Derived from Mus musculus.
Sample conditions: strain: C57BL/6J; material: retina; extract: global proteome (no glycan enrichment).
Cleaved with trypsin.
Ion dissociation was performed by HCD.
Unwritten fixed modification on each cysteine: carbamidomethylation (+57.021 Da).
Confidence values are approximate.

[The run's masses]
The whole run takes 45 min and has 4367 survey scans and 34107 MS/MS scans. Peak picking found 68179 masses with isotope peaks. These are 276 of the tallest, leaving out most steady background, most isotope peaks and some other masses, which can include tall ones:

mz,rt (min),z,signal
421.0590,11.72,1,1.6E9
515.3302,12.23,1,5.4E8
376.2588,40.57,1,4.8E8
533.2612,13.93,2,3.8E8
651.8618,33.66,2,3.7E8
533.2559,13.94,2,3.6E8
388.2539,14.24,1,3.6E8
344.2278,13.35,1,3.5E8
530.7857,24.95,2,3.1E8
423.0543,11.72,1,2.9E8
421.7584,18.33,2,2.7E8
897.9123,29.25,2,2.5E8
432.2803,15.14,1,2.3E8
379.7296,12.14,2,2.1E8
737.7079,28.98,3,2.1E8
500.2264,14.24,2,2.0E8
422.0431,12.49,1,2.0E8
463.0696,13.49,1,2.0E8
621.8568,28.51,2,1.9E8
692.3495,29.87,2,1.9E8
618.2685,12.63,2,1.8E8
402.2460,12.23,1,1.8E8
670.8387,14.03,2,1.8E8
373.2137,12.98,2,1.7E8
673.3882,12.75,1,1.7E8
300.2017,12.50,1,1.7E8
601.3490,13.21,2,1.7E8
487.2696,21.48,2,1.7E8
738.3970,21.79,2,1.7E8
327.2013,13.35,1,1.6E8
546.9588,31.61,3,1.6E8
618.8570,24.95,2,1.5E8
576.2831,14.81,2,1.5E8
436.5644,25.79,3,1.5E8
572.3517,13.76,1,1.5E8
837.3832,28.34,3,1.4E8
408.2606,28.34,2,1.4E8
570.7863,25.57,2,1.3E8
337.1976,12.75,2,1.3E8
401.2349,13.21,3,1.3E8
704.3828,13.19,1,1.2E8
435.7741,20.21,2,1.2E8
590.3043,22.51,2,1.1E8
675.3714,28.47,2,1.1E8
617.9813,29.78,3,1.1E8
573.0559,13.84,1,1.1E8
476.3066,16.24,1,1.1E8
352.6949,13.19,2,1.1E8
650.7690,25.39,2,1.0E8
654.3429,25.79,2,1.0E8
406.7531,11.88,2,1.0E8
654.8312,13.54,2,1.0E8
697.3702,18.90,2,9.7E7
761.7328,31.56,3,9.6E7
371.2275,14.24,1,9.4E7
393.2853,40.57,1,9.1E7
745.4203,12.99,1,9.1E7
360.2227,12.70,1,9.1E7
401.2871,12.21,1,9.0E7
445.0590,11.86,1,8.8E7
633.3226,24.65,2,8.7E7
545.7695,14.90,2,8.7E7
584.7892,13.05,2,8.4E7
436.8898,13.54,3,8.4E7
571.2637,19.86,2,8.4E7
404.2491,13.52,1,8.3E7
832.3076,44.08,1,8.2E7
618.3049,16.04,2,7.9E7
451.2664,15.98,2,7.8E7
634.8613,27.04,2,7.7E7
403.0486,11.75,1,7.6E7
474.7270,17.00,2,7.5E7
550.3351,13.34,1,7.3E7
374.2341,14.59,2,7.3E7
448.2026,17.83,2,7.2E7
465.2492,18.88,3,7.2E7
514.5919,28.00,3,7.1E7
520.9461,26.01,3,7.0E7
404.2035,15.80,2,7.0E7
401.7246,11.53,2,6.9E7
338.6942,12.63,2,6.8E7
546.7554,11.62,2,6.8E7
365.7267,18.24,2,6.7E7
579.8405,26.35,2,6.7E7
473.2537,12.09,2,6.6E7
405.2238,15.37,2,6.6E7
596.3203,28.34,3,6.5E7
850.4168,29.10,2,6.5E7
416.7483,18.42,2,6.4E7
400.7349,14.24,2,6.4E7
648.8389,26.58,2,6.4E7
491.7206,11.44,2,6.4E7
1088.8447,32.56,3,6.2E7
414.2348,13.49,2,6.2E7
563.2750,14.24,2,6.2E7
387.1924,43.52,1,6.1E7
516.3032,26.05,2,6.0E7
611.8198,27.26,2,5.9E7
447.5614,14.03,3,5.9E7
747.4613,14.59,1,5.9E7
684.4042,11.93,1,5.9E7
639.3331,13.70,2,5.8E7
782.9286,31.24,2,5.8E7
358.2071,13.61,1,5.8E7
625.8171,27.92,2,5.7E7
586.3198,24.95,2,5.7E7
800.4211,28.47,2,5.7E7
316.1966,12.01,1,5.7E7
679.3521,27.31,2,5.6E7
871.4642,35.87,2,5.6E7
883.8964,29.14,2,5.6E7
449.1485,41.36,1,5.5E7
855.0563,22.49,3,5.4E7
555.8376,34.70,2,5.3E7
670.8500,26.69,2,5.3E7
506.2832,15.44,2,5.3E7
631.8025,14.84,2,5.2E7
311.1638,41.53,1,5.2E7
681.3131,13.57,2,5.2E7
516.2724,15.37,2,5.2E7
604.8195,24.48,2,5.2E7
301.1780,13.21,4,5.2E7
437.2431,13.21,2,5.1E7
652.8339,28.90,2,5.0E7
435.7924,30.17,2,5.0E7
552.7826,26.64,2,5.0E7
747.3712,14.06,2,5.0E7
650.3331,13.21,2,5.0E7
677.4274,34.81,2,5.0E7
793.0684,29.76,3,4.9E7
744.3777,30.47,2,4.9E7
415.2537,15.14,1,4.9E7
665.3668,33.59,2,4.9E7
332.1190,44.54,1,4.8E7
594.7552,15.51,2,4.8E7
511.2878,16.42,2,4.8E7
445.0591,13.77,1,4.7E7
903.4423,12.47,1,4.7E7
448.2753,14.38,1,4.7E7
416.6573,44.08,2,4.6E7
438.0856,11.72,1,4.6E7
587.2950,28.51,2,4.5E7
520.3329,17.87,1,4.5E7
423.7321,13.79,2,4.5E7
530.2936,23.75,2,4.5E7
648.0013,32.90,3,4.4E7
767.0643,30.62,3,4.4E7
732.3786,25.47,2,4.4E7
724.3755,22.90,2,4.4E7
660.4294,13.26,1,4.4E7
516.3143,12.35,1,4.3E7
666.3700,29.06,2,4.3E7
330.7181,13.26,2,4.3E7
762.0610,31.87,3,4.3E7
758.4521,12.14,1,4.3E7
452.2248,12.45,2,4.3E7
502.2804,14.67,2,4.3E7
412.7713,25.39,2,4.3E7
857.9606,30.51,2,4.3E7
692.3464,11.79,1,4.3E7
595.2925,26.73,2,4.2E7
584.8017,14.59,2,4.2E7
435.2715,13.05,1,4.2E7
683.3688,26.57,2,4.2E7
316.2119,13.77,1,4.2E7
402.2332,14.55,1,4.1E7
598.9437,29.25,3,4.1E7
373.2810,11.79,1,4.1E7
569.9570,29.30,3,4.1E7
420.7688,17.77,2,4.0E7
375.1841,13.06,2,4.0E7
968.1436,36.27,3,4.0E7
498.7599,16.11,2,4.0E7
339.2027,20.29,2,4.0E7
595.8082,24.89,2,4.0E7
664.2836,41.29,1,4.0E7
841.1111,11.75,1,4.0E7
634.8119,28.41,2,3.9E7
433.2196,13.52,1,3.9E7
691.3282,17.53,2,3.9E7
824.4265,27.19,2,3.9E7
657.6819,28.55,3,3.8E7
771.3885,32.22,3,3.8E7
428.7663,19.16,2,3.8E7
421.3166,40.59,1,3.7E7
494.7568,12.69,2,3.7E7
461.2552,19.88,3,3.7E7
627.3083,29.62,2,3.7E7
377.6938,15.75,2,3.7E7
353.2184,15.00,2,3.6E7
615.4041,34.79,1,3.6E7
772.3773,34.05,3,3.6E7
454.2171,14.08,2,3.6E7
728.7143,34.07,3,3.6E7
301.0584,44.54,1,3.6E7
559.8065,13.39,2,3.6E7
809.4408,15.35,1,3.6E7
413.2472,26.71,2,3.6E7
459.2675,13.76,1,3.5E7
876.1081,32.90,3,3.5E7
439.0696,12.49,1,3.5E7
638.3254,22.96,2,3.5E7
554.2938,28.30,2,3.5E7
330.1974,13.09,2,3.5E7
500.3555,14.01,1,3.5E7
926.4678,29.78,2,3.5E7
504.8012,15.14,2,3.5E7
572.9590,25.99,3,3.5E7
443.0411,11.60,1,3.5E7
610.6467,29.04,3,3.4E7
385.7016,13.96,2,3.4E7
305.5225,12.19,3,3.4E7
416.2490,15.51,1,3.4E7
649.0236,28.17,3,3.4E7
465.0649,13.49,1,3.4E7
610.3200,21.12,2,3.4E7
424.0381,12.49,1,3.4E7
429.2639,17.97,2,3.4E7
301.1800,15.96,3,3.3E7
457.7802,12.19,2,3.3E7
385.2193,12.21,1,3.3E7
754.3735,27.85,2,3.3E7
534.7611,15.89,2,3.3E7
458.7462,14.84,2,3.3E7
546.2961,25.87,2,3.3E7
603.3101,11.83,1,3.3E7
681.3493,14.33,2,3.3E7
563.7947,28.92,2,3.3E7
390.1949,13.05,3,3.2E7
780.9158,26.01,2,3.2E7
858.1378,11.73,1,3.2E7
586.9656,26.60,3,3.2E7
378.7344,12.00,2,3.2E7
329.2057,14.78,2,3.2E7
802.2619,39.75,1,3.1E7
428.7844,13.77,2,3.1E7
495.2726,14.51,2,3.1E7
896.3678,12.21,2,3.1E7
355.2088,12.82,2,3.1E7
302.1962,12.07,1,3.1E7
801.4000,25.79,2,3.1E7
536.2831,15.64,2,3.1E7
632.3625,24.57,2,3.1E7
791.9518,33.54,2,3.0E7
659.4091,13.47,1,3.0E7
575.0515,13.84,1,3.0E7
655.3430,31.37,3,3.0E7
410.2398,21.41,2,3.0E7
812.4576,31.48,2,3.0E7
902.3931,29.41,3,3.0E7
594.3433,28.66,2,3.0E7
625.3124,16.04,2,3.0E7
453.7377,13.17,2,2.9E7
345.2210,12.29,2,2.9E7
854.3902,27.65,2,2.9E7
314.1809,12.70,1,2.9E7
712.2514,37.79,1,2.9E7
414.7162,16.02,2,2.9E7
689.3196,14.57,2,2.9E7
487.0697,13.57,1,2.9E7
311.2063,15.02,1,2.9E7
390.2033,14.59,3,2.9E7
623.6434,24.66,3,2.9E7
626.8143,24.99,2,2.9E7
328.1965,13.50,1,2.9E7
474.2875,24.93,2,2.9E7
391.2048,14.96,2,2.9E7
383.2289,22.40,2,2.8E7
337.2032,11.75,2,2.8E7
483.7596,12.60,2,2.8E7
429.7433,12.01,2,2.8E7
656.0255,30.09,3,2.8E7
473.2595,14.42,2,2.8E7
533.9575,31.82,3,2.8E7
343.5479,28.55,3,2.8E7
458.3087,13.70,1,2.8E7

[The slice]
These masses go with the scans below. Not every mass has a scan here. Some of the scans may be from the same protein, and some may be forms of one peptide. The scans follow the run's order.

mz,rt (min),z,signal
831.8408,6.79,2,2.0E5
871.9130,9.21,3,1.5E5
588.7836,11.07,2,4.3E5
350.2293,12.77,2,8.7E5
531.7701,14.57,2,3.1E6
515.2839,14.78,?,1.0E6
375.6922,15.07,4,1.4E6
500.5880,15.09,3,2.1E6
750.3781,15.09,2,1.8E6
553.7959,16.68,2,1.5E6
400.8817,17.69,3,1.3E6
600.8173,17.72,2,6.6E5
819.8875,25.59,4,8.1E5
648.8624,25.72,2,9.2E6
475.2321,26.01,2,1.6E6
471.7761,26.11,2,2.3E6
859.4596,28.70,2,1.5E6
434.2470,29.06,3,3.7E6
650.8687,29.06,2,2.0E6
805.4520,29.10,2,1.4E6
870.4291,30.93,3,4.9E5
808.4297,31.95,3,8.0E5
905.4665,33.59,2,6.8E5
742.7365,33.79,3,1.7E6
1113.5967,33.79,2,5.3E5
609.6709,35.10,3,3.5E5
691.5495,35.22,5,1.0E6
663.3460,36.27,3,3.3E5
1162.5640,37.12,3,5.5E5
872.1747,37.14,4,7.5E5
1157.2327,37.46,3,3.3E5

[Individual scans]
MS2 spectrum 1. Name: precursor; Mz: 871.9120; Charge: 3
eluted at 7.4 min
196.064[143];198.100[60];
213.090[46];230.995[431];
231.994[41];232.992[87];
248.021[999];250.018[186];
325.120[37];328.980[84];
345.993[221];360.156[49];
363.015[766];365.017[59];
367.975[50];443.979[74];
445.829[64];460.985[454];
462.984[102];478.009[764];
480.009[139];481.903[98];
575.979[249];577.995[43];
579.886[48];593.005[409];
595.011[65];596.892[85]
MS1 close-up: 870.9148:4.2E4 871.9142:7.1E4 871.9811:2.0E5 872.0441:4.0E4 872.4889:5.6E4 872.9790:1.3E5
Matched peaks: none made
Potential peptides: no reliable match

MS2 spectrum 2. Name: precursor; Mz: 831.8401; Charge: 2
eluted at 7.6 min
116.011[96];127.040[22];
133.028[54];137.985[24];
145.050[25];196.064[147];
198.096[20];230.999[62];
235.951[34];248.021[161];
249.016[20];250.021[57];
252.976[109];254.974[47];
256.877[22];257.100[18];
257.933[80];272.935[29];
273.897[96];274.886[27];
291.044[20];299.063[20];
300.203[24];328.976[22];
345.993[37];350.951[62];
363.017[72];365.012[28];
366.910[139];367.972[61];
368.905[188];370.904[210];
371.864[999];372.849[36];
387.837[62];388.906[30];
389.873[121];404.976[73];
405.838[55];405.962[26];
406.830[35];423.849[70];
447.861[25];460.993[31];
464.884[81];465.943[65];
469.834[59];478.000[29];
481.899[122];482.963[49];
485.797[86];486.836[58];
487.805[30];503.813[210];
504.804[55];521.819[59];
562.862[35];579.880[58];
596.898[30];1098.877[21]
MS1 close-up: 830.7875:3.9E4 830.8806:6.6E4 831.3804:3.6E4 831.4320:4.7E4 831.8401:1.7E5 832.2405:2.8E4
Matched peaks: none made
Potential peptides: unassigned

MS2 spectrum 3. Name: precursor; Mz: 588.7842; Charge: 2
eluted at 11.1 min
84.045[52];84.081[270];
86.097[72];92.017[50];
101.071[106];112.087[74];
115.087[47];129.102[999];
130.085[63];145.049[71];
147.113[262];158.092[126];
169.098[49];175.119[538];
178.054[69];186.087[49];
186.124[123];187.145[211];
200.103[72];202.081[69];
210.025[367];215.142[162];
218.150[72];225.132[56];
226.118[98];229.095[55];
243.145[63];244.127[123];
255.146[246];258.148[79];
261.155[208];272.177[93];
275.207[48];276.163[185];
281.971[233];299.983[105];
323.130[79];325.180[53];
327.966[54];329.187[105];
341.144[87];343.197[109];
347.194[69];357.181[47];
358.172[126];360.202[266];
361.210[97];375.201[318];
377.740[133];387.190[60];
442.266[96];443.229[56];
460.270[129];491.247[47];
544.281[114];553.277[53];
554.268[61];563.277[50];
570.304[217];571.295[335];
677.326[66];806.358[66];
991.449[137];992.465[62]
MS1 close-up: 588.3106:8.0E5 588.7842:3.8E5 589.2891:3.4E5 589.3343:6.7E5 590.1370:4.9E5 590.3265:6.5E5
Matched peaks: 84.05 immonium E-H2O | 84.08 immonium K-NH3 | 101.07 immonium Q | 112.09 immonium R-NH3 | 158.09 y1-NH3 | 169.10 b2-NH3 | 175.12 y1 | 186.12 b2 | 225.13 b3-H2O | 226.12 b3-NH3 | 243.15 b3 | 276.16 y2 | 358.17 b7++ | 563.28 y5 | 677.33 y6 | 806.36 y7 | 991.45 y9
Potential peptides:
1. GKGQENTGETR: 99%
Source protein: Microtubule-associated protein (Map4, E9PZ43)

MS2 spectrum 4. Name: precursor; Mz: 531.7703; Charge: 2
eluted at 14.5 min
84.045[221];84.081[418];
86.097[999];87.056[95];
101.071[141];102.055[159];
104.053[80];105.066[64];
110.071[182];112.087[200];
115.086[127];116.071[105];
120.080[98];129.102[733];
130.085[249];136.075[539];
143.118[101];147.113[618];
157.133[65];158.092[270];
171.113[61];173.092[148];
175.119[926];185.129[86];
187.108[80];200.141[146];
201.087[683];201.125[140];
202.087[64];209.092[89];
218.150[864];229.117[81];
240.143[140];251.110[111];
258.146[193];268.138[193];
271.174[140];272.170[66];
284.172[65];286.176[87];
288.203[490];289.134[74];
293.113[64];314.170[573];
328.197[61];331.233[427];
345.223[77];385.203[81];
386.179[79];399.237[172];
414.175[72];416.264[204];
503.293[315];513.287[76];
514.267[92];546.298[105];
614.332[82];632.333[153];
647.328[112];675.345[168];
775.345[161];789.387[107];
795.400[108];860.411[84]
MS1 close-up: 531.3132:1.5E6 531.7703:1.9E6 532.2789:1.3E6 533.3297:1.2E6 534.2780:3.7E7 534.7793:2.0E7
Matched peaks: 84.05 a1 | 86.10 immonium L/I | 101.07 immonium Q | 102.06 immonium E | 112.09 immonium R-NH3 | 136.08 immonium Y | 158.09 y1-NH3 | 175.12 y1 | 240.14 a2 | 251.11 b2-NH3 | 268.14 b2 | 271.17 y2-NH3 | 288.20 y2 | 328.20 y3-NH3 | 345.22 y3 | 399.24 y4-NH3 | 414.18 b3-NH3 | 416.26 y4 | 503.29 y5 | 614.33 y6-H2O | 632.33 y6 | 775.35 b7 | 795.40 y7
Potential peptides:
1. (-17.03)-QRYESAGLR: 99%
Source protein: Phosphoribosylformylglycinamidine synthase (Pfas, Q5SUR0)

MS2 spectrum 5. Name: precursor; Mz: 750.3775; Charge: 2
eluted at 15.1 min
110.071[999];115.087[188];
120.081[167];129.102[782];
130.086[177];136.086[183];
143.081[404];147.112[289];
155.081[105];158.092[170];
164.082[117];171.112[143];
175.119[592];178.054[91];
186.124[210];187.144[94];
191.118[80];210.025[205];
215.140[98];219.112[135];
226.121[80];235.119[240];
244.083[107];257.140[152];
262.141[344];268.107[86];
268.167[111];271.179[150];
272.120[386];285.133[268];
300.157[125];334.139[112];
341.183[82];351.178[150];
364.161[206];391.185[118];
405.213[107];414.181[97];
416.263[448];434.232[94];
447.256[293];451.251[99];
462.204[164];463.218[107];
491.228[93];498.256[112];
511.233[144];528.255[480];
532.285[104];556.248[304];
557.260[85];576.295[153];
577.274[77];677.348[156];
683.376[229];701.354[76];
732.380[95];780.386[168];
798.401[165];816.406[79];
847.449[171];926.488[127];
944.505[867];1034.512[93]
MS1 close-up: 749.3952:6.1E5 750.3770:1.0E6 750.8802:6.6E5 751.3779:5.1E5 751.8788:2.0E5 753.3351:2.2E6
Matched peaks: 110.07 immonium H | 115.09 a2 | 120.08 immonium F | 129.10 y1-H2O | 130.09 y1-NH3 | 143.08 b2 | 147.11 y1 | 262.14 y2 | 268.17 internal PGL | 272.12 b3 | 447.26 y4 | 498.26 internal PGLTE | 511.23 internal EFHP | 528.26 a5 | 532.29 y10-H2O++ | 556.25 b5 | 576.30 y5 | 677.35 y6 | 847.45 y8 | 926.49 y9-H2O | 944.51 y9
Potential peptides:
1. AAEFHPGLTEGKDK: 99%
Source protein: Microtubule-associated protein (Map4, E9PZ43)

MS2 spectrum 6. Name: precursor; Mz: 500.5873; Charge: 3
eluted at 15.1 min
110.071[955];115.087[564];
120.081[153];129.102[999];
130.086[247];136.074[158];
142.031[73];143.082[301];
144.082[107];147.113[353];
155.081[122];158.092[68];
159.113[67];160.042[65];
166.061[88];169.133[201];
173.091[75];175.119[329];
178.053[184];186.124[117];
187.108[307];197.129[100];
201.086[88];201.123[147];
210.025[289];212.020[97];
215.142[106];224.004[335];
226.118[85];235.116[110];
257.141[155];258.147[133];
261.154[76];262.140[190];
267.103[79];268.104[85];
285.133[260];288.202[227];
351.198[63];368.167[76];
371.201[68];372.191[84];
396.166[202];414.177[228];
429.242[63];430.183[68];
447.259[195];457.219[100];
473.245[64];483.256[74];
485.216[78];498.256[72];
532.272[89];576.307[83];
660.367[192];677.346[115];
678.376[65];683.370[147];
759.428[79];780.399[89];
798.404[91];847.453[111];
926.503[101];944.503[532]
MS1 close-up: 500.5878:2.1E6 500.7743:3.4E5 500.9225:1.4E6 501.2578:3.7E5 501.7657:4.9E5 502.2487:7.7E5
The same neutral mass as scan 5, at another charge and at about the same time. The peaks in common include scan 5's b2, y1, y2, y4, y6, y8 and y9.
Matched peaks: 110.07 immonium H | 115.09 a2 | 120.08 immonium F | 129.10 y1-H2O | 130.09 y1-NH3 | 143.08 b2 | 147.11 y1 | 187.11 y3-NH3++ | 262.14 y2 | 396.17 internal EFH-H2O | 414.18 internal EFH | 429.24 y4-H2O | 447.26 y4 | 485.22 internal AEFH | 498.26 internal PGLTE | 677.35 y6 | 847.45 y8 | 926.50 y9-H2O | 944.50 y9
Potential peptides:
1. AAEFHPGLTEGKDK: 99%
Source protein: Microtubule-associated protein (Map4, E9PZ43)

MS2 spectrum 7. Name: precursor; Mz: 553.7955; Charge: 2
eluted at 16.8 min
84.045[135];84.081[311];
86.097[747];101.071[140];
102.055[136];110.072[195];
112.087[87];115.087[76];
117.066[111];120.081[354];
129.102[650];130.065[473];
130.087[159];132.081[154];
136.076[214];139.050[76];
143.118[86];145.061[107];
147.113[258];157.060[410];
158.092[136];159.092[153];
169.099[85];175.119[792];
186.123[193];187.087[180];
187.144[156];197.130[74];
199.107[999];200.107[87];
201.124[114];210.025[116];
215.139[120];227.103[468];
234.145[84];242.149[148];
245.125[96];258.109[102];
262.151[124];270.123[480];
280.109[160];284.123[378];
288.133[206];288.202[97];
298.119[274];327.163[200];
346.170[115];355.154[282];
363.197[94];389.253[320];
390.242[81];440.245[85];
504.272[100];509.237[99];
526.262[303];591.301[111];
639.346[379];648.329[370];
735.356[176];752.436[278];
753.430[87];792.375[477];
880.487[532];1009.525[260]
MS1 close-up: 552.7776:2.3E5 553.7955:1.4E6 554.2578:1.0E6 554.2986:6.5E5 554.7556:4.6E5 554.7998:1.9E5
Matched peaks: 84.05 immonium E-H2O | 86.10 immonium L/I | 102.06 immonium E | 112.09 immonium R-NH3 | 136.08 immonium Y | 158.09 y1-NH3 | 175.12 y1 | 199.11 a2 | 227.10 b2 | 242.15 internal GAI | 245.13 y2-NH3 | 258.11 internal EGA | 262.15 y2 | 284.12 b3 | 346.17 y3-NH3 | 363.20 y3 | 509.24 y4-NH3 | 526.26 y4 | 639.35 y5 | 752.44 y6 | 880.49 y8 | 1009.53 y9
Potential peptides:
1. PEGAIIYTSR: 99%
Source protein: Phosphoribosylformylglycinamidine synthase (Pfas, Q5SUR0)

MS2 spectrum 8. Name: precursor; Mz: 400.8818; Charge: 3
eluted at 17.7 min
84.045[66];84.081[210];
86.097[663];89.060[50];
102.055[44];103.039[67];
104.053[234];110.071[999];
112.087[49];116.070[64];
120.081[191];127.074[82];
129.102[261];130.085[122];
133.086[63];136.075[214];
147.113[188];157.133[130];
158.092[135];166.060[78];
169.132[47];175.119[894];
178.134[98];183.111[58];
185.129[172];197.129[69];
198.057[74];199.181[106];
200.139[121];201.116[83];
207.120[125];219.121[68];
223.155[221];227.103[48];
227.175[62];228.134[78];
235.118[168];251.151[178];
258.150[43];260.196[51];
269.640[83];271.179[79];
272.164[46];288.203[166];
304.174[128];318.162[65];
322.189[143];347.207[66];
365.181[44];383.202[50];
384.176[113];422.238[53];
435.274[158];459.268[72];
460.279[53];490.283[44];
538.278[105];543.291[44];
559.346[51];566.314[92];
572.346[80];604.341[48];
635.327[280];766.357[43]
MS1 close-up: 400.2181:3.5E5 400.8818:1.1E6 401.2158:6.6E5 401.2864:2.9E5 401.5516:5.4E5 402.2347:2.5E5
Matched peaks: 84.05 immonium E-H2O | 86.10 immonium L/I | 102.06 immonium E | 104.05 immonium M | 110.07 immonium H | 112.09 immonium R-NH3 | 157.13 internal LA-CO | 158.09 y1-NH3 | 175.12 y1 | 185.13 internal LA | 223.16 a2 | 227.10 internal PE | 235.12 internal PH | 251.15 b2 | 269.64 y4++ | 304.17 b3-H2O | 322.19 b3 | 383.20 y3-H2O | 435.27 b4 | 538.28 y4 | 566.31 b5 | 635.33 y5
Potential peptides:
1. HLALMPHPER: 99%
Source protein: Phosphoribosylformylglycinamidine synthase (Pfas, Q5SUR0)

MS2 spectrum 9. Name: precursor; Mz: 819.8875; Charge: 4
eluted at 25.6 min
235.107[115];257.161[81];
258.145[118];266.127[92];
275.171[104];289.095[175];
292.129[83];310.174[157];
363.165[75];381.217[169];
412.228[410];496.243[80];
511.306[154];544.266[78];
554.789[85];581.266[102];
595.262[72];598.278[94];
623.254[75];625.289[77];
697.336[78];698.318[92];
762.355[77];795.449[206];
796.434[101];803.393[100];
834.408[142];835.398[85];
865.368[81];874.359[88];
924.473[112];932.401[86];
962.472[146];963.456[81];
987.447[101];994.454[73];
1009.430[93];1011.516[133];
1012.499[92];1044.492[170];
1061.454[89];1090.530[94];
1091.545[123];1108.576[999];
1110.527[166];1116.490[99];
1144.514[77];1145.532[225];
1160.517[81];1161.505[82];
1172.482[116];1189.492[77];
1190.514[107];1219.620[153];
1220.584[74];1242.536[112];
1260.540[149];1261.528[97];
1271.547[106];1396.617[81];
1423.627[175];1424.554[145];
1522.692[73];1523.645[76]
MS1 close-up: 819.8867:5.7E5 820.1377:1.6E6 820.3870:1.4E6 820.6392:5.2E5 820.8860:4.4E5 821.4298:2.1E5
Matched peaks: 235.11 b2 | 257.16 y2-H2O | 258.15 y2-NH3 | 275.17 y2 | 289.10 internal CQ | 292.13 internal YQ | 363.17 b3 | 412.23 y3 | 511.31 y4 | 554.79 y10++ | 598.28 internal PSEGNL | 795.45 y7 | 874.36 b8 | 924.47 y8 | 987.45 b9 | 1011.52 y9 | 1091.55 y10-NH3 | 1108.58 y10 | 1116.49 b10 | 1145.53 y21++ | 1219.62 y11-NH3 | 1242.54 b12-H2O | 1260.54 b12 | 1261.53 b24-NH3++ | 1423.63 b13 | 1522.69 b14
Potential peptides:
1. AYQETSGHLESGYVISGTCQPSEGNLVHQK: 99%
Source protein: Microtubule-associated protein (Map4, E9PZ43)

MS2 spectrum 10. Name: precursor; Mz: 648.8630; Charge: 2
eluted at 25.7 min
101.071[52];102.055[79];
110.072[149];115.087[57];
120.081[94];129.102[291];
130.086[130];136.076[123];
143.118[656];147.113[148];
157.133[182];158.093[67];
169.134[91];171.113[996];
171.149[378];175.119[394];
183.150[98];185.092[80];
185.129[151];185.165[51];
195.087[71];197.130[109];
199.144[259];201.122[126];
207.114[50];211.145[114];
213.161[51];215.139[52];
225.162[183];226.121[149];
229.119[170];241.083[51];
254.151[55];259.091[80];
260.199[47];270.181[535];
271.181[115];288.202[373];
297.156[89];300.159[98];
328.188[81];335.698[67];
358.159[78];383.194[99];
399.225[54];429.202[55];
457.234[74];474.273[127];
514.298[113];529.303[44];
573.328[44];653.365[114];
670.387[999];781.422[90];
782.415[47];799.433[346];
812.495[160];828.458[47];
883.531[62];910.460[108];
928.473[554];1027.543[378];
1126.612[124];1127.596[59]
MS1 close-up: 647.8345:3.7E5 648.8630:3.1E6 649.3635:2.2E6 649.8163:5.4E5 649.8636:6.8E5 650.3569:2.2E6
Matched peaks: 102.06 immonium E | 143.12 a2 | 158.09 y1-NH3 | 169.13 internal PV-CO | 171.11 b2 | 171.15 internal VV-CO | 175.12 y1 | 197.13 internal PV | 199.14 internal VV | 201.12 internal VE-CO | 229.12 internal VE | 241.08 internal EE-H2O | 254.15 internal PVG | 259.09 internal EE | 270.18 b3 | 271.18 y2-NH3 | 288.20 y2 | 328.19 internal VVE | 335.70 y6++ | 358.16 internal VEE | 383.19 internal EPVG | 399.23 internal VGEL | 474.27 y4 | 573.33 y5 | 653.37 y6-NH3 | 670.39 y6 | 781.42 y7-H2O | 799.43 y7 | 910.46 y8-H2O | 928.47 y8 | 1027.54 y9 | 1126.61 y10
Potential peptides:
1. AVVVEEPVGELR: 99%
Source protein: Phosphoribosylformylglycinamidine synthase (Pfas, Q5SUR0)

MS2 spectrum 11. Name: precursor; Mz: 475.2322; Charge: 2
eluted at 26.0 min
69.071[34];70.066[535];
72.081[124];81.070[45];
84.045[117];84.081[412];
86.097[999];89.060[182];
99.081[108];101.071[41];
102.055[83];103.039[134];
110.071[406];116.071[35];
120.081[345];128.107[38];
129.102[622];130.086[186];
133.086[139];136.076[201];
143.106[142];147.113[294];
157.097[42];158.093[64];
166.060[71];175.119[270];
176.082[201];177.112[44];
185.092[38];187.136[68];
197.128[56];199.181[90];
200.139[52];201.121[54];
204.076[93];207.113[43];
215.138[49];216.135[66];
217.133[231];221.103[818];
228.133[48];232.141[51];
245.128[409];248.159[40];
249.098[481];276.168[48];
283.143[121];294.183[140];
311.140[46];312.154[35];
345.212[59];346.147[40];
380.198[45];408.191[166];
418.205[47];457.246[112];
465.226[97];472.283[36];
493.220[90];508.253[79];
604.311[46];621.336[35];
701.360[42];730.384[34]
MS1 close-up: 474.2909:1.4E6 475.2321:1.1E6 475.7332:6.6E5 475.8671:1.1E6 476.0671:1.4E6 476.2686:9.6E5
Matched peaks: 70.07 immonium P | 84.05 a1 | 84.08 immonium K-NH3 | 101.07 immonium Q | 110.07 immonium H | 120.08 immonium F | 129.10 y1-H2O | 130.09 y1-NH3 | 136.08 immonium Y | 147.11 y1 | 221.10 a2 | 249.10 b2 | 276.17 y2-H2O | 294.18 y2 | 346.15 b3 | 408.19 internal PFY | 457.25 y3 | 465.23 a4 | 493.22 b4 | 604.31 y4 | 701.36 y5
Potential peptides:
1. (-17.03)-QHPFYFK: 99%
Source protein: N-alpha-acetyltransferase 15, NatA auxiliary subunit (Naa15, Q80UM3)

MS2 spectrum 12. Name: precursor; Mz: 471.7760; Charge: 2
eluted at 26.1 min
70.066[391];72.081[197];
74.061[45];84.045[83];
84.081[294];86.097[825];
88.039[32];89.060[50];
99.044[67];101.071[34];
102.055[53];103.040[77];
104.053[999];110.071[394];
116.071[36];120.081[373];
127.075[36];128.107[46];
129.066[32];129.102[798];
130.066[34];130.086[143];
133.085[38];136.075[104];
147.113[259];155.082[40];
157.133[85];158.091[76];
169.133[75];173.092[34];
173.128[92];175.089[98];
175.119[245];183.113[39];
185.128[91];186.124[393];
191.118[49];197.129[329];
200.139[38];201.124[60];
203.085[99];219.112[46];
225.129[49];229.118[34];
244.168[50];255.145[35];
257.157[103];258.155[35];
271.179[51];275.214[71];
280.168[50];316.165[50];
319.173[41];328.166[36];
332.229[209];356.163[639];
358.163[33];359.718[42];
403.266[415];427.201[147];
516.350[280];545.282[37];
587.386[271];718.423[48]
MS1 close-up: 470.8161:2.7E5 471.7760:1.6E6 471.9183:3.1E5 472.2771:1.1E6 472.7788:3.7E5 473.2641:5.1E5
Matched peaks: 84.05 a1 | 84.08 immonium K-NH3 | 86.10 immonium L/I | 101.07 immonium Q | 104.05 immonium M | 129.07 internal AG | 129.10 y1-H2O | 130.09 y1-NH3 | 147.11 y1 | 157.13 internal AL-CO | 175.09 internal MA-CO | 185.13 internal AL | 186.12 internal GK | 197.13 a2 | 203.09 internal MA | 328.17 a3 | 332.23 y3 | 356.16 b3 | 359.72 y7++ | 403.27 y4 | 427.20 b4 | 516.35 y5 | 587.39 y6 | 718.42 y7
Potential peptides:
1. (-17.03)-QLMALAGKK: 99%
Source protein: Microtubule-associated protein (Map4, E9PZ43)

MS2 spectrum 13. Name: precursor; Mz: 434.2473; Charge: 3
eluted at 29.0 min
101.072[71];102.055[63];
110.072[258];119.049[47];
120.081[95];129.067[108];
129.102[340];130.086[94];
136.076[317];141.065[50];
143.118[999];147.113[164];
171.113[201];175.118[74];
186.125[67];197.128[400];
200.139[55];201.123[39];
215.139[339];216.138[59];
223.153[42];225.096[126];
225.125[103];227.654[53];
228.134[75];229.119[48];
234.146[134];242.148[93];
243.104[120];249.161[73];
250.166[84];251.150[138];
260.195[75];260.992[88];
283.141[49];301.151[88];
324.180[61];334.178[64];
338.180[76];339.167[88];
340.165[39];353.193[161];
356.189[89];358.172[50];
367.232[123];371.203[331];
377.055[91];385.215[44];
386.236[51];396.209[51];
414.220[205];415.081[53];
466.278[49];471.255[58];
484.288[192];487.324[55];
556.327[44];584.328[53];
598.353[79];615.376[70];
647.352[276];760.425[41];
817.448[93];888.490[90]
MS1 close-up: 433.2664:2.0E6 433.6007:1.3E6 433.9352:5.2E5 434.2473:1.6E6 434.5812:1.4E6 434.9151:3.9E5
Matched peaks: 102.06 a1 | 110.07 immonium H | 129.10 y1-H2O | 130.09 y1-NH3 | 136.08 immonium Y | 147.11 y1 | 215.14 a2 | 216.14 y2-H2O | 225.13 b2-H2O | 234.15 y2 | 242.15 internal GIA | 324.18 y5++ | 334.18 internal GLY | 338.18 internal LHS | 353.19 y3-H2O | 371.20 y3 | 466.28 y4-H2O | 484.29 y4 | 647.35 y5 | 760.43 y6 | 817.45 b8 | 888.49 y8
Potential peptides:
1. ELGIAGLYLHSK: 99%
Source protein: Microtubule-associated protein (Map4, E9PZ43)

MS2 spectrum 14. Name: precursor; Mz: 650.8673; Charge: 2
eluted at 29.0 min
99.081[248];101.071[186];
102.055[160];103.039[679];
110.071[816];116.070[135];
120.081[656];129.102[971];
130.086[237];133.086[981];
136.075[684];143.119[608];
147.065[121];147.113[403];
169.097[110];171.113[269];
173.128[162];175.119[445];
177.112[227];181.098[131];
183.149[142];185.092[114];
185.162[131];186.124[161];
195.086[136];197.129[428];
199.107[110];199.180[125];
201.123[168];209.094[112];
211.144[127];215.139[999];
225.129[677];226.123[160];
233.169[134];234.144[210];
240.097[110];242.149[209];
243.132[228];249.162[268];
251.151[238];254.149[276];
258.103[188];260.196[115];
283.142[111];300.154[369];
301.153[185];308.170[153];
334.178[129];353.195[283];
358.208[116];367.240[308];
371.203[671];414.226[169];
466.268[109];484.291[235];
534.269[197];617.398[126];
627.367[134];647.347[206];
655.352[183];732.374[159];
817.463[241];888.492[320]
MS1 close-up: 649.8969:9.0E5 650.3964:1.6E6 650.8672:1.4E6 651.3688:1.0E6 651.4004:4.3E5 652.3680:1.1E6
The same neutral mass as scan 13, at another charge and at about the same time. The peaks in common include scan 13's y1, y2, y3, y4, y5 and y8.
Matched peaks: 102.06 a1 | 110.07 immonium H | 129.10 y1-H2O | 130.09 y1-NH3 | 136.08 immonium Y | 147.11 y1 | 215.14 a2 | 234.14 y2 | 242.15 internal GIA | 243.13 b2 | 300.15 b3 | 334.18 internal GLY | 353.20 y3-H2O | 371.20 y3 | 466.27 b5-H2O | 484.29 y4 | 647.35 y5 | 817.46 y7 | 888.49 y8
Potential peptides:
1. ELGIAGLYLHSK: 99%
Source protein: Microtubule-associated protein (Map4, E9PZ43)

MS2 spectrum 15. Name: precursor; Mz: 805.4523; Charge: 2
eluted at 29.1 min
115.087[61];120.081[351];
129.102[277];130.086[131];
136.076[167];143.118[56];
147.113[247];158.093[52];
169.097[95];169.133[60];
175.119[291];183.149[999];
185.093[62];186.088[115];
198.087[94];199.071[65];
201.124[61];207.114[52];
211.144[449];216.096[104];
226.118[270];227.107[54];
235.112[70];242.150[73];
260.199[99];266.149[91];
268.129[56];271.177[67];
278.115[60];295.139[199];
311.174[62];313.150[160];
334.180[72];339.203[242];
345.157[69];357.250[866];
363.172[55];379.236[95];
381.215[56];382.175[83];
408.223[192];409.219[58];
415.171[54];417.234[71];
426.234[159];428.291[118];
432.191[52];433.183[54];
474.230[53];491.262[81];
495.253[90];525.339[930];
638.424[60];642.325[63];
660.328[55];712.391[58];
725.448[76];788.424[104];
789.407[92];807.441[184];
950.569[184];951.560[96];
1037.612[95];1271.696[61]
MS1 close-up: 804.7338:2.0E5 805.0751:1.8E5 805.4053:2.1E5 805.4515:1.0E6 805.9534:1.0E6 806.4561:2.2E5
Matched peaks: 120.08 immonium F | 129.10 y1-H2O | 130.09 y1-NH3 | 147.11 y1 | 169.10 internal PA | 183.15 a2 | 185.09 internal SP | 198.09 internal QS-H2O | 201.12 internal SI | 211.14 b2 | 216.10 internal QS | 226.12 internal PQ | 242.15 internal IQ | 260.20 y2 | 266.15 internal PAP | 295.14 internal SPQ-H2O | 313.15 internal SPQ | 339.20 b3 | 357.25 y3 | 379.24 internal IPAP | 408.22 b4-H2O | 426.23 b4 | 428.29 y4 | 525.34 y5 | 638.42 y6 | 642.33 b6-H2O | 725.45 y7 | 950.57 y9 | 1271.70 y12
Potential peptides:
1. PIQSFSPQSIPAPLK: 99%
Source protein: Phosphoribosylformylglycinamidine synthase (Pfas, Q5SUR0)

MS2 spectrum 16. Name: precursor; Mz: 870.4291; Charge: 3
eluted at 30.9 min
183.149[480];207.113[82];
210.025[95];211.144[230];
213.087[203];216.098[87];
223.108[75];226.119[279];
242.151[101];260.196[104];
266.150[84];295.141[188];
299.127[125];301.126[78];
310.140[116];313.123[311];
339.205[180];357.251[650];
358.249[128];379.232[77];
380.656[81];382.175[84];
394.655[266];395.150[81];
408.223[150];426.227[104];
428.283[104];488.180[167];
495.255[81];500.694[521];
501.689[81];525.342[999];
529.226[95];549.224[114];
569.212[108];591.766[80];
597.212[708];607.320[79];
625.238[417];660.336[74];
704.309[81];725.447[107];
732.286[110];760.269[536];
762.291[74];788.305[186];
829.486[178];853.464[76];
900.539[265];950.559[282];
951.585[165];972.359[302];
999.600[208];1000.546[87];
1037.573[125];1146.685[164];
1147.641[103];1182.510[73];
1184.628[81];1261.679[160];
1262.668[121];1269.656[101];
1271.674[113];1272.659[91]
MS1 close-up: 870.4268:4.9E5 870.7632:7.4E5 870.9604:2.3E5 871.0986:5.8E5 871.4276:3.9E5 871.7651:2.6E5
Matched peaks: 260.20 y2 | 266.15 internal PAP | 310.14 internal PDP | 313.12 b5++ | 339.21 internal PIQ | 357.25 y3 | 379.23 internal IPAP | 394.66 b6++ | 428.28 y4 | 488.18 b4 | 500.69 b8++ | 525.34 y5 | 549.22 b9++ | 625.24 b5 | 660.34 internal PIQSFS | 704.31 b12-H2O++ | 725.45 y7 | 788.31 b6 | 950.56 y9 | 1271.67 y12
Potential peptides:
1. M(+15.99)T(-18.01)EQHYPDPIQSFSPQSIPAPLK: 45%
2. M(+15.99)TE(-18.01)QHYPDPIQSFSPQSIPAPLK: 40%
Source protein: Phosphoribosylformylglycinamidine synthase (Pfas, Q5SUR0)

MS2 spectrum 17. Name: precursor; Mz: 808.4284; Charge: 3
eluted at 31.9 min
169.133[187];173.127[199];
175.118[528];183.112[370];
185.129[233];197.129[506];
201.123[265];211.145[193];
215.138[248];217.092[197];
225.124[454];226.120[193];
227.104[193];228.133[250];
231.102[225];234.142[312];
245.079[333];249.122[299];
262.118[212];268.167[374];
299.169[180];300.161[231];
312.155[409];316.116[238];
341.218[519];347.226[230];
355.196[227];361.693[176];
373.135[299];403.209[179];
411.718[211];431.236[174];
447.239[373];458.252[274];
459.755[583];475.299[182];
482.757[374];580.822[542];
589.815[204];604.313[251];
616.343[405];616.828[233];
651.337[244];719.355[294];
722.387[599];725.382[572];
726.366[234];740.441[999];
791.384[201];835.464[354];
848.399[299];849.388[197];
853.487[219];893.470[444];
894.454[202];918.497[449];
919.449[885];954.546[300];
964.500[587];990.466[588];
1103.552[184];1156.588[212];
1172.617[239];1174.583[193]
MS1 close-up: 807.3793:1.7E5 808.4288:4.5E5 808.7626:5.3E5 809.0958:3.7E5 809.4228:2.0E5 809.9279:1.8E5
Matched peaks: 173.13 internal LS-CO | 183.11 internal LS-H2O | 185.13 internal AL | 201.12 internal LS | 211.15 internal LP | 215.14 a2 | 225.12 b2-H2O | 226.12 internal QP | 227.10 internal PE | 234.14 y2 | 299.17 b5++ | 347.23 y3 | 355.20 internal PEK | 373.14 internal DEQ | 403.21 b7-NH3++ | 411.72 b7++ | 447.24 b8++ | 458.25 y4-NH3 | 482.76 b9++ | 580.82 b11-H2O++ | 589.82 b11++ | 616.34 b12-H2O++ | 616.83 b12-NH3++ | 719.36 y6 | 725.38 b6 | 848.40 y7 | 893.47 b8 | 919.45 y8 | 964.50 b9 | 990.47 y9 | 1103.55 y10 | 1156.59 y11-H2O | 1174.58 y11
Potential peptides:
1. (+42.01)-SLPEKQPAALTAALAAEDEQLSK: 99%
Source protein: Microtubule-associated protein (Map4, E9PZ43)

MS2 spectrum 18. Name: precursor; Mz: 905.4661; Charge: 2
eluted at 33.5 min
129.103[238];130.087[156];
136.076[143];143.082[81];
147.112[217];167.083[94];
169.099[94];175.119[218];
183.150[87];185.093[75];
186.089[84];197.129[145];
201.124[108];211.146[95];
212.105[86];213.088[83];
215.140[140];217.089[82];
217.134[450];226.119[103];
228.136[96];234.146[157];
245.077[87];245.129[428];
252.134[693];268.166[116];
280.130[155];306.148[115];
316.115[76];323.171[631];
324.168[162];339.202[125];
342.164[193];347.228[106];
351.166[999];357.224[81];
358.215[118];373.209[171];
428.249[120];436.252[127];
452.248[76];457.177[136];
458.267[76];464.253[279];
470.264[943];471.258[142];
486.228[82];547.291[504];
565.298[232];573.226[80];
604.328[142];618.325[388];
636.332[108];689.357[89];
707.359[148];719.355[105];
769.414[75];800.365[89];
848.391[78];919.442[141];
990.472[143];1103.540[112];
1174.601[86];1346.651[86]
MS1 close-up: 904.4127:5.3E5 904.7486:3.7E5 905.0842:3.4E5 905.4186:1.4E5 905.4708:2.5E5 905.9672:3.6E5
Relative to scan 17, this peptide measures about 613.35 Da lighter. The peaks in common include scan 17's y2, y3, y6, y7, y8, y9, y10 and y11. Shifted by that mass: that scan's b8 to 280.13 (b3 here).
Matched peaks: 129.10 y1-H2O | 130.09 y1-NH3 | 143.08 internal AA | 147.11 y1 | 169.10 internal PA | 197.13 internal LT-H2O | 201.12 internal LS | 215.14 internal LT | 234.15 y2 | 245.08 internal ED | 252.13 a3 | 280.13 b3 | 316.12 internal AED | 323.17 a4 | 347.23 y3 | 351.17 b4 | 436.25 a5 | 458.27 y4-NH3 | 464.25 b5 | 547.29 b6-H2O | 565.30 b6 | 604.33 y5 | 618.33 b7-H2O | 636.33 b7 | 689.36 b8-H2O | 707.36 b8 | 719.36 y6 | 848.39 y7 | 919.44 y8 | 990.47 y9 | 1103.54 y10 | 1174.60 y11
Potential peptides:
1. (-17.03)-QPAALTAALAAEDEQLSK: 99%
Source protein: Microtubule-associated protein (Map4, E9PZ43)

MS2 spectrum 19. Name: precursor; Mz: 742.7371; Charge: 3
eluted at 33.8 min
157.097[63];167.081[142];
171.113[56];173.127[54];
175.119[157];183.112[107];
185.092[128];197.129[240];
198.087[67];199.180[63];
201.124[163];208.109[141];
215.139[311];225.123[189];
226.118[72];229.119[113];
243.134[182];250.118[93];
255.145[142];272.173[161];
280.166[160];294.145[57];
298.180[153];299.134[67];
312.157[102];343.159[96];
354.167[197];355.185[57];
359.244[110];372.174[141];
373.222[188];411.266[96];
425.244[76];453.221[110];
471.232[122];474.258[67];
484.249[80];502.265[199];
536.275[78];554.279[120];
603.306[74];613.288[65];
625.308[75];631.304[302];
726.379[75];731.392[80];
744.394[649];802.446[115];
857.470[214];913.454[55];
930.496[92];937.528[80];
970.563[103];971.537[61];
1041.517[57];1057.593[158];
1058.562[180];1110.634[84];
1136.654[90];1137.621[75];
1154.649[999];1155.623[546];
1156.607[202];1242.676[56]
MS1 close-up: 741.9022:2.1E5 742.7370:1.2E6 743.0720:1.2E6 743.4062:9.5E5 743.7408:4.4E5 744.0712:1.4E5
Matched peaks: 157.10 internal PS-CO | 167.08 internal PS-H2O | 173.13 internal VT-CO | 175.12 y1 | 183.11 internal VT-H2O | 185.09 internal PS | 201.12 internal VT | 215.14 a2 | 225.12 b2-H2O | 229.12 internal EV | 243.13 b2 | 255.15 y2-NH3 | 272.17 y2 | 280.17 internal SIP-H2O | 298.18 internal SIP | 354.17 b3-H2O | 372.17 b3 | 373.22 y3 | 484.25 y4-H2O | 502.27 y4 | 554.28 b5-H2O | 613.29 y5-H2O | 631.30 y5 | 726.38 b7-H2O | 744.39 y6 | 857.47 y7 | 970.56 y8 | 1057.59 y9 | 1137.62 y10-NH3 | 1154.65 y10
Potential peptides:
1. EIEVTATQSIPSLLLEETPR: 99%
Source protein: Microtubule-associated protein (Map4, E9PZ43)

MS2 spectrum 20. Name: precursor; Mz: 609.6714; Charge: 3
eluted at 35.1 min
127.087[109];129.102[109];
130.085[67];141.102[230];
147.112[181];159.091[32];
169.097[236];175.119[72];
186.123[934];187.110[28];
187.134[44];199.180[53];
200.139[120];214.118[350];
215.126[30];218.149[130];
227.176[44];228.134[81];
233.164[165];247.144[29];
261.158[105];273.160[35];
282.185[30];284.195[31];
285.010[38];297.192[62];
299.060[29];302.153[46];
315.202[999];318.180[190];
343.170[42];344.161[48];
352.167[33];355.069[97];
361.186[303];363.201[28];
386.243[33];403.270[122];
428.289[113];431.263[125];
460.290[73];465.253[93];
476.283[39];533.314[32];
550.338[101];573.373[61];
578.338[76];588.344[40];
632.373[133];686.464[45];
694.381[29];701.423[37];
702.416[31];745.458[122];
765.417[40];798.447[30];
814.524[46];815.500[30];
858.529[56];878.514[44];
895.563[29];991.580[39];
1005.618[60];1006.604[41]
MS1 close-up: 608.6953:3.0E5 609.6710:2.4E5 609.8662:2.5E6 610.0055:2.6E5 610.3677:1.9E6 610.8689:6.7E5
Matched peaks: 175.12 y1 | 200.14 a2 | 228.13 b2 | 460.29 y4 | 573.37 y5 | 686.46 y6 | 814.52 y7
Potential peptides:
1. INSENAEALAQLLTLAR: 90%
Source protein: E3 ubiquitin-protein ligase UBR1 (Ubr1, O70481)
Probably co-isolated: NVFLLGFIPAK/2 at m/z 609.87, with 147.11 y1 | 214.12 b2 | 218.15 y2 | 315.20 y3 | 361.19 b3 | 428.29 y4 | 745.46 y7 | 1005.62 y9

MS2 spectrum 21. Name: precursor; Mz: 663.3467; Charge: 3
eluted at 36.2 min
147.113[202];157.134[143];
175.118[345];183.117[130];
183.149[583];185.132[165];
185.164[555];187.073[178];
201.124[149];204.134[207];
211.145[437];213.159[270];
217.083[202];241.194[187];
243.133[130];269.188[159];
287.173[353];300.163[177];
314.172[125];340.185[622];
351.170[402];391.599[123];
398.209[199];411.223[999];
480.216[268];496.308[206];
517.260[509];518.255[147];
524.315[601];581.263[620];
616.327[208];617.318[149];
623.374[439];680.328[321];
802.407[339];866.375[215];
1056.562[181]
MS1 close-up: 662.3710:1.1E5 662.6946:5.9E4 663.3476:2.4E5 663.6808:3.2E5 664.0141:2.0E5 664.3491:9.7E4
Matched peaks: 147.11 y1 | 185.16 a2 | 204.13 y2 | 213.16 b2 | 287.17 y3-CH4SO | 314.17 internal LEA | 340.19 internal PLE | 351.17 y3 | 411.22 internal PLEA | 480.22 y4 | 517.26 y5-CH4SO | 581.26 y5 | 616.33 y6-CH4SO | 623.37 b6 | 680.33 y6
Potential peptides:
1. VLPLEALVTDAGEVTEM(+15.99)GK: 99%
Source protein: Stalled ribosome sensor GCN1 (Gcn1, E9PVA8)

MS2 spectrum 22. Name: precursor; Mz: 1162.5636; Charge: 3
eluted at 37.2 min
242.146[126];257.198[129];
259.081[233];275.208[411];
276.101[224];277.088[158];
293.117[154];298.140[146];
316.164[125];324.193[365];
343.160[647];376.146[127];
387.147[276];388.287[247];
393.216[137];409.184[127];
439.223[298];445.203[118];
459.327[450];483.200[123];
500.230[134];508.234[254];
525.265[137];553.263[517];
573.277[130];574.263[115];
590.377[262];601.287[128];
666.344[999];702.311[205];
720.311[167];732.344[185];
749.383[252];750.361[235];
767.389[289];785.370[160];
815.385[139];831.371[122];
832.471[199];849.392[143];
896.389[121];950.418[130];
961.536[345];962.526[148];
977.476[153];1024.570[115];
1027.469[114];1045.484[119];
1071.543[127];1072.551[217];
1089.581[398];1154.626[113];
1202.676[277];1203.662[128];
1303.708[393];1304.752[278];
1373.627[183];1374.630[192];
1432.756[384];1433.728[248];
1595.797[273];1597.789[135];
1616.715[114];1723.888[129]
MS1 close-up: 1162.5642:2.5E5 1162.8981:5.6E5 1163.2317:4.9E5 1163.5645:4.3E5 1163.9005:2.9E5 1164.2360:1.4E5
Matched peaks: 257.20 y2-H2O | 275.21 y2 | 276.10 internal M(+15.99)Q | 324.19 b3 | 343.16 internal LDN | 388.29 y3 | 439.22 b4 | 459.33 y4 | 525.27 a5 | 553.26 b5 | 590.38 y5 | 666.34 b6 | 749.38 b7-H2O | 750.36 b7-NH3 | 767.39 b7 | 961.54 y8 | 1027.47 b17++ | 1072.55 y9-NH3 | 1089.58 y9 | 1202.68 y10 | 1303.71 y11 | 1373.63 b12 | 1374.63 b12 isotope | 1432.76 y12 | 1723.89 y14
Potential peptides:
1. (-17.03)-QVLDNLTM(+15.99)EKSDLEM(+15.99)QYETLQEELMALKK: 99%
Source protein: Keratin, type I cytoskeletal 9 (KRT9, P35527, Homo sapiens) (or a close relative), a common contaminant

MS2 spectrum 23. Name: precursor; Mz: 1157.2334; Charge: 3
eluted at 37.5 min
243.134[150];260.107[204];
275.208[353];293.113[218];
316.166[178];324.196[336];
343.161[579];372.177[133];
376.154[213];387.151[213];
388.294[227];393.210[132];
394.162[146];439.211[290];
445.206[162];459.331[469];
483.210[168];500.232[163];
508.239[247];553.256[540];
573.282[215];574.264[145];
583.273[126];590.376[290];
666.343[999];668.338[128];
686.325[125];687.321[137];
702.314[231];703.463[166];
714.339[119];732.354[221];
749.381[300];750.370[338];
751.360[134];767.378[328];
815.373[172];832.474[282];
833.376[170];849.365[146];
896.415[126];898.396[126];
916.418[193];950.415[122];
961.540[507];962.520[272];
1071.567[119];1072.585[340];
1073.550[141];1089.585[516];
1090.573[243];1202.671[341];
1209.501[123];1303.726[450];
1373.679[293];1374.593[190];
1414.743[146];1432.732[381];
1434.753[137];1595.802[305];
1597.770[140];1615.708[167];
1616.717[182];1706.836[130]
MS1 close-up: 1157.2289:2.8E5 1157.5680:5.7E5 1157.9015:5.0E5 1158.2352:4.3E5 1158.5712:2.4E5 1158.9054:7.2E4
Relative to scan 22, this peptide measures about 15.99 Da lighter. Recurring here: scan 22's y2, y3, y4, y5, y8, y9, y10 and y11.
Matched peaks: 243.13 internal LE | 260.11 internal MQ | 275.21 y2 | 293.11 internal YE | 324.20 b3 | 343.16 internal LDN | 372.18 internal EEL | 387.15 internal QEE | 388.29 y3 | 394.16 internal YET | 439.21 b4 | 459.33 y4 | 500.23 internal LQEE | 553.26 b5 | 590.38 y5 | 666.34 b6 | 687.32 b12++ | 703.46 y6 | 749.38 b7-H2O | 750.37 b7-NH3 | 896.42 b8-H2O | 961.54 y8 | 1071.57 y9-H2O | 1072.59 y9-NH3 | 1089.59 y9 | 1202.67 y10 | 1303.73 y11 | 1414.74 y12-H2O | 1597.77 b14-H2O | 1706.84 y14-NH3
Potential peptides:
1. (-17.03)-QVLDNLTM(+15.99)EKSDLEMQYETLQEELMALKK: 75%
2. (-17.03)-QVLDNLTMEKSDLEM(+15.99)QYETLQEELMALKK: 25%
Source protein: Keratin, type I cytoskeletal 9 (KRT9, P35527, Homo sapiens) (or a close relative), a common contaminant

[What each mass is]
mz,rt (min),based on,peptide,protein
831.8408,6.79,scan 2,unknown,-
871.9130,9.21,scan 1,unknown,-
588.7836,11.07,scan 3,GKGQENTGETR,Map4
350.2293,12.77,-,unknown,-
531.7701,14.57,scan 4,(-17.03)-QRYESAGLR,Pfas
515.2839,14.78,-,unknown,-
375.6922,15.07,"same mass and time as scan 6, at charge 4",AAEFHPGLTEGKDK,Map4
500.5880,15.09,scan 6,AAEFHPGLTEGKDK,Map4
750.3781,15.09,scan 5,AAEFHPGLTEGKDK,Map4
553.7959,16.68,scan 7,PEGAIIYTSR,Pfas
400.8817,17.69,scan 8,HLALMPHPER,Pfas
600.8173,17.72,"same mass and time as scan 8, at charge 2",HLALMPHPER,Pfas
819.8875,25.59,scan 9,AYQETSGHLESGYVISGTCQPSEGNLVHQK,Map4
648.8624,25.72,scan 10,AVVVEEPVGELR,Pfas
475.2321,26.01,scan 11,(-17.03)-QHPFYFK,Naa15
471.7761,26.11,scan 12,(-17.03)-QLMALAGKK,Map4
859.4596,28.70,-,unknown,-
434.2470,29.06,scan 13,ELGIAGLYLHSK,Map4
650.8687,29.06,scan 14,ELGIAGLYLHSK,Map4
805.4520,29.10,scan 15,PIQSFSPQSIPAPLK,Pfas
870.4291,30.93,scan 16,M(+15.99)T(-18.01)EQHYPDPIQSFSPQSIPAPLK (site uncertain),Pfas
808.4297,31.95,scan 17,(+42.01)-SLPEKQPAALTAALAAEDEQLSK,Map4
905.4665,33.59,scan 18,(-17.03)-QPAALTAALAAEDEQLSK,Map4
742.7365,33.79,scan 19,EIEVTATQSIPSLLLEETPR,Map4
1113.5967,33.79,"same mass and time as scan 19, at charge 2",EIEVTATQSIPSLLLEETPR,Map4
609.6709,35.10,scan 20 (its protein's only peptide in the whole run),INSENAEALAQLLTLAR,Ubr1 (rests on one peptide)
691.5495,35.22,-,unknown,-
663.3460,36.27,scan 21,VLPLEALVTDAGEVTEM(+15.99)GK,Gcn1
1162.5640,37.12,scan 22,(-17.03)-QVLDNLTM(+15.99)EKSDLEM(+15.99)QYETLQEELMALKK,"KRT9 of Homo sapiens (or a close relative), a contaminant"
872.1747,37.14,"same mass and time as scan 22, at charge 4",(-17.03)-QVLDNLTM(+15.99)EKSDLEM(+15.99)QYETLQEELMALKK,"KRT9 of Homo sapiens (or a close relative), a contaminant"
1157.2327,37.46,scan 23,(-17.03)-QVLDNLTM(+15.99)EKSDLEMQYETLQEELMALKK (site uncertain),"KRT9 of Homo sapiens (or a close relative), a contaminant"

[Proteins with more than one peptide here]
- Scans 3, 5, 6, 9, 12, 13, 14, 17, 18 and 19: 8 peptides of Microtubule-associated protein (Map4, E9PZ43). These scans cover residues 2-24, 100-143, 409-420, 431-441 and 455-483 of its 933 residues.
- Scans 4, 7, 8, 10, 15 and 16: 6 peptides of Phosphoribosylformylglycinamidine synthase (Pfas, Q5SUR0). These scans cover residues 149-171, 532-541, 965-973, 996-1007 and 1290-1299 of its 1337 residues.